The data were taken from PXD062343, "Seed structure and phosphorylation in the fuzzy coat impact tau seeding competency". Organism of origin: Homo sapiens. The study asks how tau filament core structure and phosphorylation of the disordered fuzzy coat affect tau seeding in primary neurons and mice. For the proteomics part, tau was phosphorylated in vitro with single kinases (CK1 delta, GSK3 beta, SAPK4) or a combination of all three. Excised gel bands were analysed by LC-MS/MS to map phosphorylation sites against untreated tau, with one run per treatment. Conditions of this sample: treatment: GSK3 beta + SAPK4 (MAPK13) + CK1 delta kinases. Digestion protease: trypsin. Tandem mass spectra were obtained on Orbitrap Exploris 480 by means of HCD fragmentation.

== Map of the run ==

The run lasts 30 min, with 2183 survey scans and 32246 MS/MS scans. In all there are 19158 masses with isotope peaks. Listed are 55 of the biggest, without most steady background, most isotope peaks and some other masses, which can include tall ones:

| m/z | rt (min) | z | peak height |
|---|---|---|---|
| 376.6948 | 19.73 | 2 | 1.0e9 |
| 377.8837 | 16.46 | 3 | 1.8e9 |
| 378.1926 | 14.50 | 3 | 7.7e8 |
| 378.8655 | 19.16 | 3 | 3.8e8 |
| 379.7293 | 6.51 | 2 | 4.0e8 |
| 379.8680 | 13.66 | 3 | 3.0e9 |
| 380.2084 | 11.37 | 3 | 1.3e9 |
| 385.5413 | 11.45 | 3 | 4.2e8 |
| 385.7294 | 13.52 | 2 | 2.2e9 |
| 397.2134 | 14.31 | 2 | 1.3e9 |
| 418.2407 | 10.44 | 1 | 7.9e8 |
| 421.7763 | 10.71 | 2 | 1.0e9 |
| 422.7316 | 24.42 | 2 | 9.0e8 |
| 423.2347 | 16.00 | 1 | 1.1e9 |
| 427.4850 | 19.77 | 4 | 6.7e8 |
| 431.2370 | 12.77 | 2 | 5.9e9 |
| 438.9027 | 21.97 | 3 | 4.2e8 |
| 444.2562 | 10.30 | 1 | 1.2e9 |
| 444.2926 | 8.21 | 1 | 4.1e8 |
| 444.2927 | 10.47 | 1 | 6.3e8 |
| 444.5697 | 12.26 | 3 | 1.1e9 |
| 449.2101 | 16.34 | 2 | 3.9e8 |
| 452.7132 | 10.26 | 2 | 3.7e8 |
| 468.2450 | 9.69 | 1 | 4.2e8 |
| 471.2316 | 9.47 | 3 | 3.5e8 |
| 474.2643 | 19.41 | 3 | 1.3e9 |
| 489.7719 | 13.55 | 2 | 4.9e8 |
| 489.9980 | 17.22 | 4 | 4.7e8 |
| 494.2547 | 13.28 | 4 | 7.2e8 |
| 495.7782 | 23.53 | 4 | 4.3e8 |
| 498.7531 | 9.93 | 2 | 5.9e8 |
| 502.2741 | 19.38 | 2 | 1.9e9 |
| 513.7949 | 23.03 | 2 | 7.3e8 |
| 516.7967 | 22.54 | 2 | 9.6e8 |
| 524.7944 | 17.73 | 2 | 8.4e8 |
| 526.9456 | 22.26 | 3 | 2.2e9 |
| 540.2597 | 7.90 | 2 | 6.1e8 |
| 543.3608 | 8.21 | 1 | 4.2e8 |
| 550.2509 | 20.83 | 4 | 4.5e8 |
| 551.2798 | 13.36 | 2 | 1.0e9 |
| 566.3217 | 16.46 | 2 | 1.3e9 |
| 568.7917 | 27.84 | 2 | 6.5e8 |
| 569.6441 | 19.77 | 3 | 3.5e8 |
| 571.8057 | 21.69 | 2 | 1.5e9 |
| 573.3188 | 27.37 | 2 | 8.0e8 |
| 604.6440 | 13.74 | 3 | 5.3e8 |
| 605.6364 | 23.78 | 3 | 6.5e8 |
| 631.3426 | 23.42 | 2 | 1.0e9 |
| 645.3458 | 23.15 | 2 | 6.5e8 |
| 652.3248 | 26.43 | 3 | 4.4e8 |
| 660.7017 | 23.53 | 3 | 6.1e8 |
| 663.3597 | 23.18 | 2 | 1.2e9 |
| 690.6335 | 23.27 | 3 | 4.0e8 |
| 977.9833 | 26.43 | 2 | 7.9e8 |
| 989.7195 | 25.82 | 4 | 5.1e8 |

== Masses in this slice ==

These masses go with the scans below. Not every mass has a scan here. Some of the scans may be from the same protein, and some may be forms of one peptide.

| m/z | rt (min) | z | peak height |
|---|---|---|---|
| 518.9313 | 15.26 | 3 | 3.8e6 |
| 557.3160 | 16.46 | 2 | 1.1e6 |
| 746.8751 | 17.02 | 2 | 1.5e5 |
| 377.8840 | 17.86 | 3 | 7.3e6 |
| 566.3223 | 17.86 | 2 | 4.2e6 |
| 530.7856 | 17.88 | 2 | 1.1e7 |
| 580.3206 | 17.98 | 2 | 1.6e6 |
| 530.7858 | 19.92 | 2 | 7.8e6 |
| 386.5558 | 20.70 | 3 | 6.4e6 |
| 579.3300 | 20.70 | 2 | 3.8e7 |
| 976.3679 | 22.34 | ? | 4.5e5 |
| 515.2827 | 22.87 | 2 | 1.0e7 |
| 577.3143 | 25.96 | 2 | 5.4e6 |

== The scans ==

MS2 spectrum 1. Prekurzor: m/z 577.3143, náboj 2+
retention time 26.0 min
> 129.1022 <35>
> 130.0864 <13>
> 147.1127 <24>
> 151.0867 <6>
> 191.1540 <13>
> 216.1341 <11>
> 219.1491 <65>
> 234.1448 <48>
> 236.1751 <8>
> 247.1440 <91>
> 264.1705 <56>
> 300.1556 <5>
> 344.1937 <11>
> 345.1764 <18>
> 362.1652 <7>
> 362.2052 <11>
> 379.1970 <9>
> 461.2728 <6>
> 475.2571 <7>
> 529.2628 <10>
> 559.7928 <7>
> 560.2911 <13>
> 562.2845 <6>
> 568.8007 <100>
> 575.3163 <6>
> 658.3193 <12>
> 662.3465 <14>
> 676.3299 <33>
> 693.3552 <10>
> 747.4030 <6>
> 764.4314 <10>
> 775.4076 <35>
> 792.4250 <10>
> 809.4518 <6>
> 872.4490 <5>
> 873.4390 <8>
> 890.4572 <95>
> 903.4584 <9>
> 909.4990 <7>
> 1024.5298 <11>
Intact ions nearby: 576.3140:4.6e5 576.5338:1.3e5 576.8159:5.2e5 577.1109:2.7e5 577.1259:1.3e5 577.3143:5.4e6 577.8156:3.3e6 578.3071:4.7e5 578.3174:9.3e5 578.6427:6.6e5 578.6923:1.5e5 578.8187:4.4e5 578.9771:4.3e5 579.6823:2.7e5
Ion assignments: -
Peptide matches: not identified

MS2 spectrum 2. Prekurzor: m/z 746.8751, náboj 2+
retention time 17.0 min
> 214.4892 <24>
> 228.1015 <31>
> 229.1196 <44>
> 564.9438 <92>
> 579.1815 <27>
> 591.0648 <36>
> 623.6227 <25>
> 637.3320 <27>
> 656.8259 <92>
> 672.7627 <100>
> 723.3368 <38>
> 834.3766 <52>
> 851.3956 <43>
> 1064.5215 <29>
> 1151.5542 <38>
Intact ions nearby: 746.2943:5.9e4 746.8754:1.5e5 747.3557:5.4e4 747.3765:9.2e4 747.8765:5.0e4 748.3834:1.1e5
Ion assignments: y9 = 1064.5215 | y10 = 1151.5542 | b2 = 229.1196 | y7-NH3 = 834.3766
Peptide matches:
1. LDLSNVQSK(+57.02)C(+57.02)GSK (outside chance)

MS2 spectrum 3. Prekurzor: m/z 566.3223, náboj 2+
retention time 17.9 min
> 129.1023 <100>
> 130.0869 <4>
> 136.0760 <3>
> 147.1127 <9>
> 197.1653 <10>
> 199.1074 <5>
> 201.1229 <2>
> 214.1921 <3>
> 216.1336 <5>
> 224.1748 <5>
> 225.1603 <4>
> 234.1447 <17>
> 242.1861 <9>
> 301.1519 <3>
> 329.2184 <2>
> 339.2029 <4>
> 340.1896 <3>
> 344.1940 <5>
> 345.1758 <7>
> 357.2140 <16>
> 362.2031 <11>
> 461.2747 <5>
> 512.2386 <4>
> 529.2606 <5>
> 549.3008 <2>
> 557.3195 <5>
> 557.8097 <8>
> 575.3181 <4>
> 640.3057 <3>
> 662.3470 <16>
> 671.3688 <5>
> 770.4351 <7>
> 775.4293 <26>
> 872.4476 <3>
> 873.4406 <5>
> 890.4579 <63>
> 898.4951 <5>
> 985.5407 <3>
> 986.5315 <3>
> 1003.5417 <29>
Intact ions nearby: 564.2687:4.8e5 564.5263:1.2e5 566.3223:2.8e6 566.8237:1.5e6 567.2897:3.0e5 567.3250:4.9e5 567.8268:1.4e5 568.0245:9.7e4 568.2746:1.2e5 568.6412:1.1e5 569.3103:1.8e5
Ion assignments: y1 = 147.1127 | y2 = 234.1447 | y3 = 362.2031 | y4 = 461.2747 | y5 = 575.3181 | y6 = 662.3470 | y7 = 775.4293 | y8 = 890.4579 | y9 = 1003.5417 | b2 = 242.1861 | b3 = 357.2140 | b6 = 671.3688 | b7 = 770.4351 | b8 = 898.4951 | b9 = 985.5407 | y1-H2O = 129.1023 | y1-NH3 = 130.0869 | y2-H2O = 216.1336 | y3-H2O = 344.1940 | y3-NH3 = 345.1758 | y8-H2O = 872.4476 | y8-NH3 = 873.4406 | b2-H2O = 224.1748 | b2-NH3 = 225.1603 | b3-H2O = 339.2029 | b3-NH3 = 340.1896 | a2 = 214.1921 | a3 = 329.2184 | precursor-NH3++ = 557.8097 | internal LS = 201.1229 | internal SNV = 301.1519
Peptide matches:
1. KLDLSNVQSK (secure)

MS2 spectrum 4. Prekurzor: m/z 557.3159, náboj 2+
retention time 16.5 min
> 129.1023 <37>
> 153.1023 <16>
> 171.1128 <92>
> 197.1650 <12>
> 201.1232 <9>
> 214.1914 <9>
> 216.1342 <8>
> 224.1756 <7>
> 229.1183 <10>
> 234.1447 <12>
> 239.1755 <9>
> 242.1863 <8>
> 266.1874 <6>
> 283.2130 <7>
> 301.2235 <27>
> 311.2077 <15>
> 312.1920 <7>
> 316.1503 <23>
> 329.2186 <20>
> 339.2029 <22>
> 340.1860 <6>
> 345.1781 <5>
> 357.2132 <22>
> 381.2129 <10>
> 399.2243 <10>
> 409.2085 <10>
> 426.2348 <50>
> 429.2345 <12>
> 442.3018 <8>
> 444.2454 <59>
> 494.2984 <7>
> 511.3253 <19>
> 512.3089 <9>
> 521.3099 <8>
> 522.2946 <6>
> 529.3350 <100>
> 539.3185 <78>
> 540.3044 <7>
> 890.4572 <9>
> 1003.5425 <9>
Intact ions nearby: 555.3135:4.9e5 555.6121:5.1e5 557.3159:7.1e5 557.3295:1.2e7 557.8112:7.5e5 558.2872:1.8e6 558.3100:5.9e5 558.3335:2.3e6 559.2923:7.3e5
Ion assignments: y2 = 234.1447 | b2 = 242.1863 | b3 = 357.2132 | b5 = 539.3185 | y1-H2O = 129.1023 | y2-H2O = 216.1342 | y3-NH3 = 345.1781 | y4-NH3 = 444.2454 | b2-H2O = 224.1756 | b3-H2O = 339.2029 | b3-NH3 = 340.1860 | b5-H2O = 521.3099 | b5-NH3 = 522.2946 | a2 = 214.1914 | a3 = 329.2186 | a5 = 511.3253
Peptide matches:
1. KLDLS(-18.01)NVQSK (uncertain)

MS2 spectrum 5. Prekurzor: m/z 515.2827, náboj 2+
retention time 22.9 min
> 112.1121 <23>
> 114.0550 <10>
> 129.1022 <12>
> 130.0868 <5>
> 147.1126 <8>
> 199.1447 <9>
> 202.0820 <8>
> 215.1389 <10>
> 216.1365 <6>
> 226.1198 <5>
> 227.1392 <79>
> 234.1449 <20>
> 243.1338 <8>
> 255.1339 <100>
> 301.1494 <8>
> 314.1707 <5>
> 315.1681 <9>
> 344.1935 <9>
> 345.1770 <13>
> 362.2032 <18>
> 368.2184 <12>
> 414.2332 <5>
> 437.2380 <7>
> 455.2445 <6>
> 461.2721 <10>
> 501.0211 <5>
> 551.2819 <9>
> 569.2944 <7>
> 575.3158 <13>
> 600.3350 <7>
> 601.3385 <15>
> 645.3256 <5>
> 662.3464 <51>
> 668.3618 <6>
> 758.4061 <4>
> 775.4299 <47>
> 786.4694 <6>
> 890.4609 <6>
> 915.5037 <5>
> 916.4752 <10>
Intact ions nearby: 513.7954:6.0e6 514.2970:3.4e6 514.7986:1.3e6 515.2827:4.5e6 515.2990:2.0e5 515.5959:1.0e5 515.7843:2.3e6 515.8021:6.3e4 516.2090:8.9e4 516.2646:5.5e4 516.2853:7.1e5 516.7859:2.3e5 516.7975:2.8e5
Compared with scan 3, the neutral mass is about 102.08 Da lighter. Recurring here: that scan's y1, y2, y3, y4, y5, y6, y7 and y8. Shifted by that mass: that scan's b3 to 255.1339 (b2 here), b6 to 569.2944 (b5 here), b7 to 668.3618 (b6 here).
Ion assignments: y1 = 147.1126 | y2 = 234.1449 | y3 = 362.2032 | y4 = 461.2721 | y5 = 575.3158 | y6 = 662.3464 | y7 = 775.4299 | y8 = 890.4609 | b2 = 255.1339 | b3 = 368.2184 | b5 = 569.2944 | b6 = 668.3618 | y1-H2O = 129.1022 | y1-NH3 = 130.0868 | y2-H2O = 216.1365 | y3-H2O = 344.1935 | y3-NH3 = 345.1770 | y6-NH3 = 645.3256 | y7-NH3 = 758.4061 | b4-H2O = 437.2380 | b5-H2O = 551.2819 | a1 = 112.1121 | a2 = 227.1392 | internal SN = 202.0820 | internal SNV = 301.1494 | internal LSN = 315.1681 | internal LSNV = 414.2332
Peptide matches:
1. (+26.02)-LDLSNVQSK (probable)

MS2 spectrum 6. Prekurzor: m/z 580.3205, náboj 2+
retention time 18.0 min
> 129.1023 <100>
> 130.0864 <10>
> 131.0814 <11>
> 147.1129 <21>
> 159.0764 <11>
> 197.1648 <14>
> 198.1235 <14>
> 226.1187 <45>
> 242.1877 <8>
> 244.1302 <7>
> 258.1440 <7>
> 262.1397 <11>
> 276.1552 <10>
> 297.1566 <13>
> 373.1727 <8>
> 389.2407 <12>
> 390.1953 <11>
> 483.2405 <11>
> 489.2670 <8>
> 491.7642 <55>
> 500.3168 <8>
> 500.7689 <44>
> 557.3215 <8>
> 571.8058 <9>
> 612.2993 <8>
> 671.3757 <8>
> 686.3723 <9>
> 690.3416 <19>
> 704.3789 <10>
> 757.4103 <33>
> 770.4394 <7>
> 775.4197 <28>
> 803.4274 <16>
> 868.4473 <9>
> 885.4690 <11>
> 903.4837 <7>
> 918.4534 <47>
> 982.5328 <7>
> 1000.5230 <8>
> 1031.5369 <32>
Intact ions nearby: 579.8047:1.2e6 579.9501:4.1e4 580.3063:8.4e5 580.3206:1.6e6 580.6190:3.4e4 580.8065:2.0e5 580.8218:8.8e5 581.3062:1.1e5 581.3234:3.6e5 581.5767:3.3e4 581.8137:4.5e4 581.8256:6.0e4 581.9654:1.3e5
Relative to scan 3, the neutral mass is about 28.00 Da heavier. Recurring here: that scan's b2, b6, b7 and y1. Shifted by that mass: that scan's y2 to 262.1397, y3 to 390.1953, y4 to 489.2670, y6 to 690.3416, y7 to 803.4274.
Ion assignments: y1 = 147.1129 | y2 = 262.1397 | y3 = 390.1953 | y4 = 489.2670 | y6 = 690.3416 | y7 = 803.4274 | y8 = 918.4534 | y9 = 1031.5369 | b2 = 242.1877 | b6 = 671.3757 | b7 = 770.4394 | y1-H2O = 129.1023 | y1-NH3 = 130.0864 | y2-H2O = 244.1302 | y3-NH3 = 373.1727 | precursor-NH3++ = 571.8058
Peptide matches:
1. KLDLSNVQS(+27.99)K (probable)

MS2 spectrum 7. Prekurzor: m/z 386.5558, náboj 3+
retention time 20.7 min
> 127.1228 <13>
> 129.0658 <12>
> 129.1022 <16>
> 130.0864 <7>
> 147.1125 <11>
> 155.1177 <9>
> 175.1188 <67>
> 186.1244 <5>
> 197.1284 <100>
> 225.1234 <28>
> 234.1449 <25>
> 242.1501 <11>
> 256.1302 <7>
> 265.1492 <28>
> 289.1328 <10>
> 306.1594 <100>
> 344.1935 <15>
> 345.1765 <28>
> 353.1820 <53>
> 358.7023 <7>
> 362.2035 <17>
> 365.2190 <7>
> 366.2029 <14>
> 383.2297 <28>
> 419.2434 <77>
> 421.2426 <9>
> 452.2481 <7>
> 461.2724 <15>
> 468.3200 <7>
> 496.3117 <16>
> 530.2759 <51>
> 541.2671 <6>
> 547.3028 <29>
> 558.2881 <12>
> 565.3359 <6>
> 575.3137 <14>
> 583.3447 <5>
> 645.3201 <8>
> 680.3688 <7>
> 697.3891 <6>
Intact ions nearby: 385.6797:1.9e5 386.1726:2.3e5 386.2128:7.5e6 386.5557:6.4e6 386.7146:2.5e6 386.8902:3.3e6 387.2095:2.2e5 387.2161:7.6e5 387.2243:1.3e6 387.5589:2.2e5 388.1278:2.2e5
Against scan 3, the neutral mass is about 26.02 Da heavier. Recurring here: scan 3's y1, y2, y3, y4 and y5. Shifted by that mass: scan 3's b3 to 383.2297, b6 to 697.3891.
Ion assignments: y1 = 147.1125 | y2 = 234.1449 | y3 = 362.2035 | y4 = 461.2724 | y5 = 575.3137 | b1 = 155.1177 | b3 = 383.2297 | b4 = 496.3117 | b5 = 583.3447 | b6 = 697.3891 | y1-H2O = 129.1022 | y1-NH3 = 130.0864 | y3-H2O = 344.1935 | y3-NH3 = 345.1765 | y5-NH3 = 558.2881 | y6-NH3 = 645.3201 | b3-H2O = 365.2190 | b3-NH3 = 366.2029 | b5-H2O = 565.3359 | b6-NH3 = 680.3688 | a1 = 127.1228 | a4 = 468.3200
Peptide matches:
1. (+26.02)-KLDLSNVQSK (probable)

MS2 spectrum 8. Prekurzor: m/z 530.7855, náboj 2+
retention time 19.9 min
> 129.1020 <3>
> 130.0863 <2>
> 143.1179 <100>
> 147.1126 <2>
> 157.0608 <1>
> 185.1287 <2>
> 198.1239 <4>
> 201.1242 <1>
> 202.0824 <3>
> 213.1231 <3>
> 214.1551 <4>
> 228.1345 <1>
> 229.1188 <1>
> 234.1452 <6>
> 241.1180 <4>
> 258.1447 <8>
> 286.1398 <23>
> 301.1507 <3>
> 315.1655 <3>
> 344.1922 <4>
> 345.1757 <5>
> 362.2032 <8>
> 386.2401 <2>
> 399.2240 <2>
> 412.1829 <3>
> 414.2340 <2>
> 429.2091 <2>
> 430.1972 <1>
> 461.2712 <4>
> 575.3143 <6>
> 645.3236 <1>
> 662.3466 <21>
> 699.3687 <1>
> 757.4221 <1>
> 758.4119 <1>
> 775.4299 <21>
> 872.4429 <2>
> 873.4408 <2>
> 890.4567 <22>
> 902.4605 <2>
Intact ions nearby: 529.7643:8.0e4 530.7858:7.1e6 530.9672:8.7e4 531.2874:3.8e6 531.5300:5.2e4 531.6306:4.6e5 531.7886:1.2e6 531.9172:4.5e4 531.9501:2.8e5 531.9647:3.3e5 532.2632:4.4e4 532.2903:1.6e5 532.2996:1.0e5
Compared with scan 5, the neutral mass is about 31.01 Da heavier. Recurring here: that scan's y1, y2, y3, y4, y5, y6, y7 and y8. Shifted by that mass: scan 5's b2 to 286.1398, b3 to 399.2240, b6 to 699.3687.
Ion assignments: y1 = 147.1126 | y2 = 234.1452 | y3 = 362.2032 | y4 = 461.2712 | y5 = 575.3143 | y6 = 662.3466 | y7 = 775.4299 | y8 = 890.4567 | b2 = 286.1398 | b3 = 399.2240 | b6 = 699.3687 | y1-H2O = 129.1020 | y1-NH3 = 130.0863 | y3-H2O = 344.1922 | y3-NH3 = 345.1757 | y6-NH3 = 645.3236 | y7-H2O = 757.4221 | y8-H2O = 872.4429 | a1 = 143.1179 | a2 = 258.1447 | internal LS = 201.1242 | internal SN = 202.0824 | internal VQ = 228.1345 | internal DL = 229.1188 | internal SNV = 301.1507 | internal LSN = 315.1655 | internal LSNV = 414.2340 | internal SNVQ = 429.2091
Peptide matches:
1. (+57.02)-LDLSNVQSK (favoured)

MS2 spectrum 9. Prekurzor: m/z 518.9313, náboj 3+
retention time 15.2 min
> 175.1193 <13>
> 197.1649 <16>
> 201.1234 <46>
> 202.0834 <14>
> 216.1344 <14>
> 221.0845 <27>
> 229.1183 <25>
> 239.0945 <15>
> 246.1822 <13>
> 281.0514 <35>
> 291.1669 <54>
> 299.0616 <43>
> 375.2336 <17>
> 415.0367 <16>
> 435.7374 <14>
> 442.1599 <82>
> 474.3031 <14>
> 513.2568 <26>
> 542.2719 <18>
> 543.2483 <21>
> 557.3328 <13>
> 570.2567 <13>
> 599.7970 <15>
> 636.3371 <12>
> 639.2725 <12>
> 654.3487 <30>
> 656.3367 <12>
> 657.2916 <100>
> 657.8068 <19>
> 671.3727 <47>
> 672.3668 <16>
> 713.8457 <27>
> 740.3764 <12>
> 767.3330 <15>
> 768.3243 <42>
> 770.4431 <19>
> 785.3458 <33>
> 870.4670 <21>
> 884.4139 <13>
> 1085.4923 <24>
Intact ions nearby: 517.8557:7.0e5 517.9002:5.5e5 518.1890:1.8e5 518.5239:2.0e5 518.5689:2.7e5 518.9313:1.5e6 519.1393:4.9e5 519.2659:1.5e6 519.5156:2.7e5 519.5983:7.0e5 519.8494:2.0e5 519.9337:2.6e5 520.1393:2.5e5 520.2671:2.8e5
Relative to scan 3, the neutral mass is about 423.14 Da heavier. Recurring here: scan 3's b6 and b7. Moved by the same mass: scan 3's y1 to 570.2567 (y5 here), y2 to 657.2916 (y6 here), y3 to 785.3458 (y7 here), y4 to 884.4139 (y8 here), y6 to 1085.4923 (y10 here).
Ion assignments: y3 = 291.1669 | y4 = 442.1599 | y5 = 570.2567 | y6 = 657.2916 | y7 = 785.3458 | y8 = 884.4139 | y10 = 1085.4923 | y10++ = 543.2483 | y11++ = 599.7970 | y13++ = 713.8457 | b5 = 557.3328 | b6 = 671.3727 | b7 = 770.4431 | y2-H2O = 216.1344 | y6-H2O = 639.2725 | y7-H2O = 767.3330 | y7-NH3 = 768.3243 | b6-NH3 = 654.3487 | precursor-NH3+++ = 513.2568 | internal LS = 201.1234 | internal SN = 202.0834 | internal LD = 229.1183
Peptide matches:
1. KLDLSNVQSKC(+47.98)GSK (probable)

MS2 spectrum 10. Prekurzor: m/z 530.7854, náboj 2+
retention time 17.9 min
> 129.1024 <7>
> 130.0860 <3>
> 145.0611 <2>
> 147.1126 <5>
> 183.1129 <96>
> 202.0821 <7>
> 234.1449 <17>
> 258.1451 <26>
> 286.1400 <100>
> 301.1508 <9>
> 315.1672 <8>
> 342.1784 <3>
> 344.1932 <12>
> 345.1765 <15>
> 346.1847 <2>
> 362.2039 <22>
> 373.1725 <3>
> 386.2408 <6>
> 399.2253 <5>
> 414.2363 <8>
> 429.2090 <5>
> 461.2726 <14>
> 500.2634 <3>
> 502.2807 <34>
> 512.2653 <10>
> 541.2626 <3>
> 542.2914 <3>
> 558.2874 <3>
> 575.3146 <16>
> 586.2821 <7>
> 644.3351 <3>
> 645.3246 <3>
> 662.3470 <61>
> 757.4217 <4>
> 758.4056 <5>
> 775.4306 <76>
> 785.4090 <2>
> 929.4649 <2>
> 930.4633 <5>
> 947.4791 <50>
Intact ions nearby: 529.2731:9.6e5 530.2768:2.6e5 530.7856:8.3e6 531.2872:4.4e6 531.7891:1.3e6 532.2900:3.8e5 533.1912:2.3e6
Against scan 5, this peptide measures about 31.01 Da heavier. Shared peaks include that scan's y1, y2, y3, y4, y5, y6 and y7. Shifted by that mass: that scan's b2 to 286.1400, b3 to 399.2253.
Ion assignments: y1 = 147.1126 | y2 = 234.1449 | y3 = 362.2039 | y4 = 461.2726 | y5 = 575.3146 | y6 = 662.3470 | y7 = 775.4306 | y8 = 947.4791 | b2 = 286.1400 | b3 = 399.2253 | y1-H2O = 129.1024 | y1-NH3 = 130.0860 | y3-H2O = 344.1932 | y3-NH3 = 345.1765 | y5-NH3 = 558.2874 | y6-H2O = 644.3351 | y6-NH3 = 645.3246 | y7-H2O = 757.4217 | y7-NH3 = 758.4056 | y8-H2O = 929.4649 | a2 = 258.1451 | internal SN = 202.0821 | internal SNV = 301.1508 | internal LSN = 315.1672 | internal NVQ = 342.1784 | internal D(+57.02)LS = 373.1725 | internal LSNV = 414.2363 | internal SNVQ = 429.2090
Peptide matches:
1. LD(+57.02)LSNVQSK (probable)

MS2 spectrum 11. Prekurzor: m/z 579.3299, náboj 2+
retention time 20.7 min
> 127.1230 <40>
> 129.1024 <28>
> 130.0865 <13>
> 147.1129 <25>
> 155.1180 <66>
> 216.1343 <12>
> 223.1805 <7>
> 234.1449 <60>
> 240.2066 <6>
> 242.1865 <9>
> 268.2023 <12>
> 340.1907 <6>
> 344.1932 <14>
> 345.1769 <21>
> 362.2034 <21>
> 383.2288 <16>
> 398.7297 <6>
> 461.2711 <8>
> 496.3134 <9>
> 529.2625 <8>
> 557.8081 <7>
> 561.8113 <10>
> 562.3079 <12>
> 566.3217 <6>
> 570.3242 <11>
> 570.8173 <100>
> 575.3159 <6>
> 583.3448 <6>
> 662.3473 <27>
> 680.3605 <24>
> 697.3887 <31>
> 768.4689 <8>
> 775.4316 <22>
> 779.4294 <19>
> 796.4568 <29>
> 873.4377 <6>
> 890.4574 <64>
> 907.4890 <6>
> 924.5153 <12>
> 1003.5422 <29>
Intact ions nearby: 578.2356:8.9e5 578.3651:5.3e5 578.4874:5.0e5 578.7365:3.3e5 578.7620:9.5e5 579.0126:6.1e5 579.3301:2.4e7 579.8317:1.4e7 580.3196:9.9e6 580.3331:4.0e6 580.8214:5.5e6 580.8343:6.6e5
The same neutral mass as scan 7, in a different charge state and at about the same time. Recurring here: scan 7's b4, b5, b6, y1, y2, y3, y4 and y5.
Ion assignments: y1 = 147.1129 | y2 = 234.1449 | y3 = 362.2034 | y4 = 461.2711 | y5 = 575.3159 | y6 = 662.3473 | y7 = 775.4316 | y8 = 890.4574 | y9 = 1003.5422 | b1 = 155.1180 | b2 = 268.2023 | b3 = 383.2288 | b4 = 496.3134 | b5 = 583.3448 | b6 = 697.3887 | b7 = 796.4568 | b7++ = 398.7297 | b8 = 924.5153 | y1-H2O = 129.1024 | y1-NH3 = 130.0865 | y2-H2O = 216.1343 | y3-H2O = 344.1932 | y3-NH3 = 345.1769 | y8-NH3 = 873.4377 | b5-NH3 = 566.3217 | b6-NH3 = 680.3605 | b6-H2O++ = 340.1907 | b7-NH3 = 779.4294 | b8-NH3 = 907.4890 | a1 = 127.1230 | a2 = 240.2066 | precursor-H2O++ = 570.3242 | precursor-NH3++ = 570.8173
Peptide matches:
1. (+26.02)-KLDLSNVQSK (probable)

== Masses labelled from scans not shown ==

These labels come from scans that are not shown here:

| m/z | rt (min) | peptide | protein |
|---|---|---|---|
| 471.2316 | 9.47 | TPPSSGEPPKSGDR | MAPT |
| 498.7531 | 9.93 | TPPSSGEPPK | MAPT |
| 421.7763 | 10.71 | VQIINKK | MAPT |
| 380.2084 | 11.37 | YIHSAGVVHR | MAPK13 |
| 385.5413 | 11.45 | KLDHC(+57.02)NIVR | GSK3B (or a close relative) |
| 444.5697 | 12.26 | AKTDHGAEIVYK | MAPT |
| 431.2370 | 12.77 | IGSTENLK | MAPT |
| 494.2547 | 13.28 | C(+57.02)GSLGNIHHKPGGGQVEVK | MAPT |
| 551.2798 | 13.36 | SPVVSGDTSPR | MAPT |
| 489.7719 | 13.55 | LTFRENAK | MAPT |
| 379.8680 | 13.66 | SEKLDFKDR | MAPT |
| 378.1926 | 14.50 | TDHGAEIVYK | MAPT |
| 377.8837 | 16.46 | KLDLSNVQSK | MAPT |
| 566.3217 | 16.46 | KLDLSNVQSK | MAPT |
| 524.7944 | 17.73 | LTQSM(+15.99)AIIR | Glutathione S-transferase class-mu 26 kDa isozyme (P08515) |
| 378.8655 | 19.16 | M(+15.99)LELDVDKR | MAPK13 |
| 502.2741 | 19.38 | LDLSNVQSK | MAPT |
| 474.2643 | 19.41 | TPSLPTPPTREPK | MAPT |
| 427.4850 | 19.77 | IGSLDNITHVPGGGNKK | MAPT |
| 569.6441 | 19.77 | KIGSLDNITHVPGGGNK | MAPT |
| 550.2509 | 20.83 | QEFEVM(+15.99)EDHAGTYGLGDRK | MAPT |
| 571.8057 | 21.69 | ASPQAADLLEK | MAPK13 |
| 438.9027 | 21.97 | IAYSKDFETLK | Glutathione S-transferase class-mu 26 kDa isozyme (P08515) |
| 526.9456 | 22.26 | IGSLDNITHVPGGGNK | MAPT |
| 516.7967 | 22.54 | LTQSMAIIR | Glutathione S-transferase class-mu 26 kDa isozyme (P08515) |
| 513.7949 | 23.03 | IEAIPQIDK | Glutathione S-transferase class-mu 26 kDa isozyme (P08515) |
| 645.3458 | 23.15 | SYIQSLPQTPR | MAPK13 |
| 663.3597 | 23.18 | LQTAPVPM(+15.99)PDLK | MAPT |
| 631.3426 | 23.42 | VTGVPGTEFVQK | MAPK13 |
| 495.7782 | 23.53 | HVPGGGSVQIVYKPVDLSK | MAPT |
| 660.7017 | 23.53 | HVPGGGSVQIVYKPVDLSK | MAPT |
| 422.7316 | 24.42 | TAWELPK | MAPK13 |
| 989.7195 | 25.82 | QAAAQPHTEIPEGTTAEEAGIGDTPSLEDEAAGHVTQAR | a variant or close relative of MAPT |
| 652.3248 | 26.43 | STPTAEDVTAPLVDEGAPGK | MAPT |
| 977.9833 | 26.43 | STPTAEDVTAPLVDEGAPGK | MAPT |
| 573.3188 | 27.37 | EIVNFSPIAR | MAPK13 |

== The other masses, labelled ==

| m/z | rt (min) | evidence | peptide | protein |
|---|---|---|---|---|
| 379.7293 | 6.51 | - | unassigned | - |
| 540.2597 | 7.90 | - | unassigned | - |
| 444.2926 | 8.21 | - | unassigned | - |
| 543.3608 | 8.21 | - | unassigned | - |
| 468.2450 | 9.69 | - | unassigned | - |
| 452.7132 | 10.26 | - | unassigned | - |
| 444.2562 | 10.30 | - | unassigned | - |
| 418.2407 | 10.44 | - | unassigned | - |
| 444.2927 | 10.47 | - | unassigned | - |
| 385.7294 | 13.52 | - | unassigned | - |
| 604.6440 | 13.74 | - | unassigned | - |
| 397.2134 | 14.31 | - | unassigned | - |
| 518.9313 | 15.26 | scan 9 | KLDLSNVQSKC(+47.98)GSK | MAPT |
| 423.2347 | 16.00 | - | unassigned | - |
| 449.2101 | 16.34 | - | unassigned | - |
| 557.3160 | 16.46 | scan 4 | KLDLS(-18.01)NVQSK (only a guess) | MAPT, if the peptide is right |
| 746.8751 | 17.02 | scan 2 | LDLSNVQSK(+57.02)C(+57.02)GSK (only a guess) | MAPT, if the peptide is right |
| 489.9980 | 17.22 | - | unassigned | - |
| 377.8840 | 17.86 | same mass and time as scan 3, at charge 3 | KLDLSNVQSK | MAPT |
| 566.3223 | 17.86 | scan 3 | KLDLSNVQSK | MAPT |
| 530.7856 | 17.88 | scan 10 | LD(+57.02)LSNVQSK | MAPT |
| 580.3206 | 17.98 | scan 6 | KLDLSNVQS(+27.99)K | MAPT |
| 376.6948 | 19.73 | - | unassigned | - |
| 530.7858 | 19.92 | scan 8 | (+57.02)-LDLSNVQSK (uncertain) | MAPT, if the peptide is right |
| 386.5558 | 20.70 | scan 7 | (+26.02)-KLDLSNVQSK | MAPT |
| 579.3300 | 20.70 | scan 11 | (+26.02)-KLDLSNVQSK | MAPT |
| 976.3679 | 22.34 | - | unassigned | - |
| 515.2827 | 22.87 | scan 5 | (+26.02)-LDLSNVQSK | MAPT |
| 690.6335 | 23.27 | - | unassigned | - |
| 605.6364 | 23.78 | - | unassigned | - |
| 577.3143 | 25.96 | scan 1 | unassigned | - |
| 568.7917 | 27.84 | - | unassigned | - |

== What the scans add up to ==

- Scans 3, 5, 6, 7, 9, 10 and 11: 3 peptides of Microtubule-associated protein tau (MAPT, P10636). These scans cover residues 598-611 of its 758 residues. Scans 2, 4 and 8 may belong here too.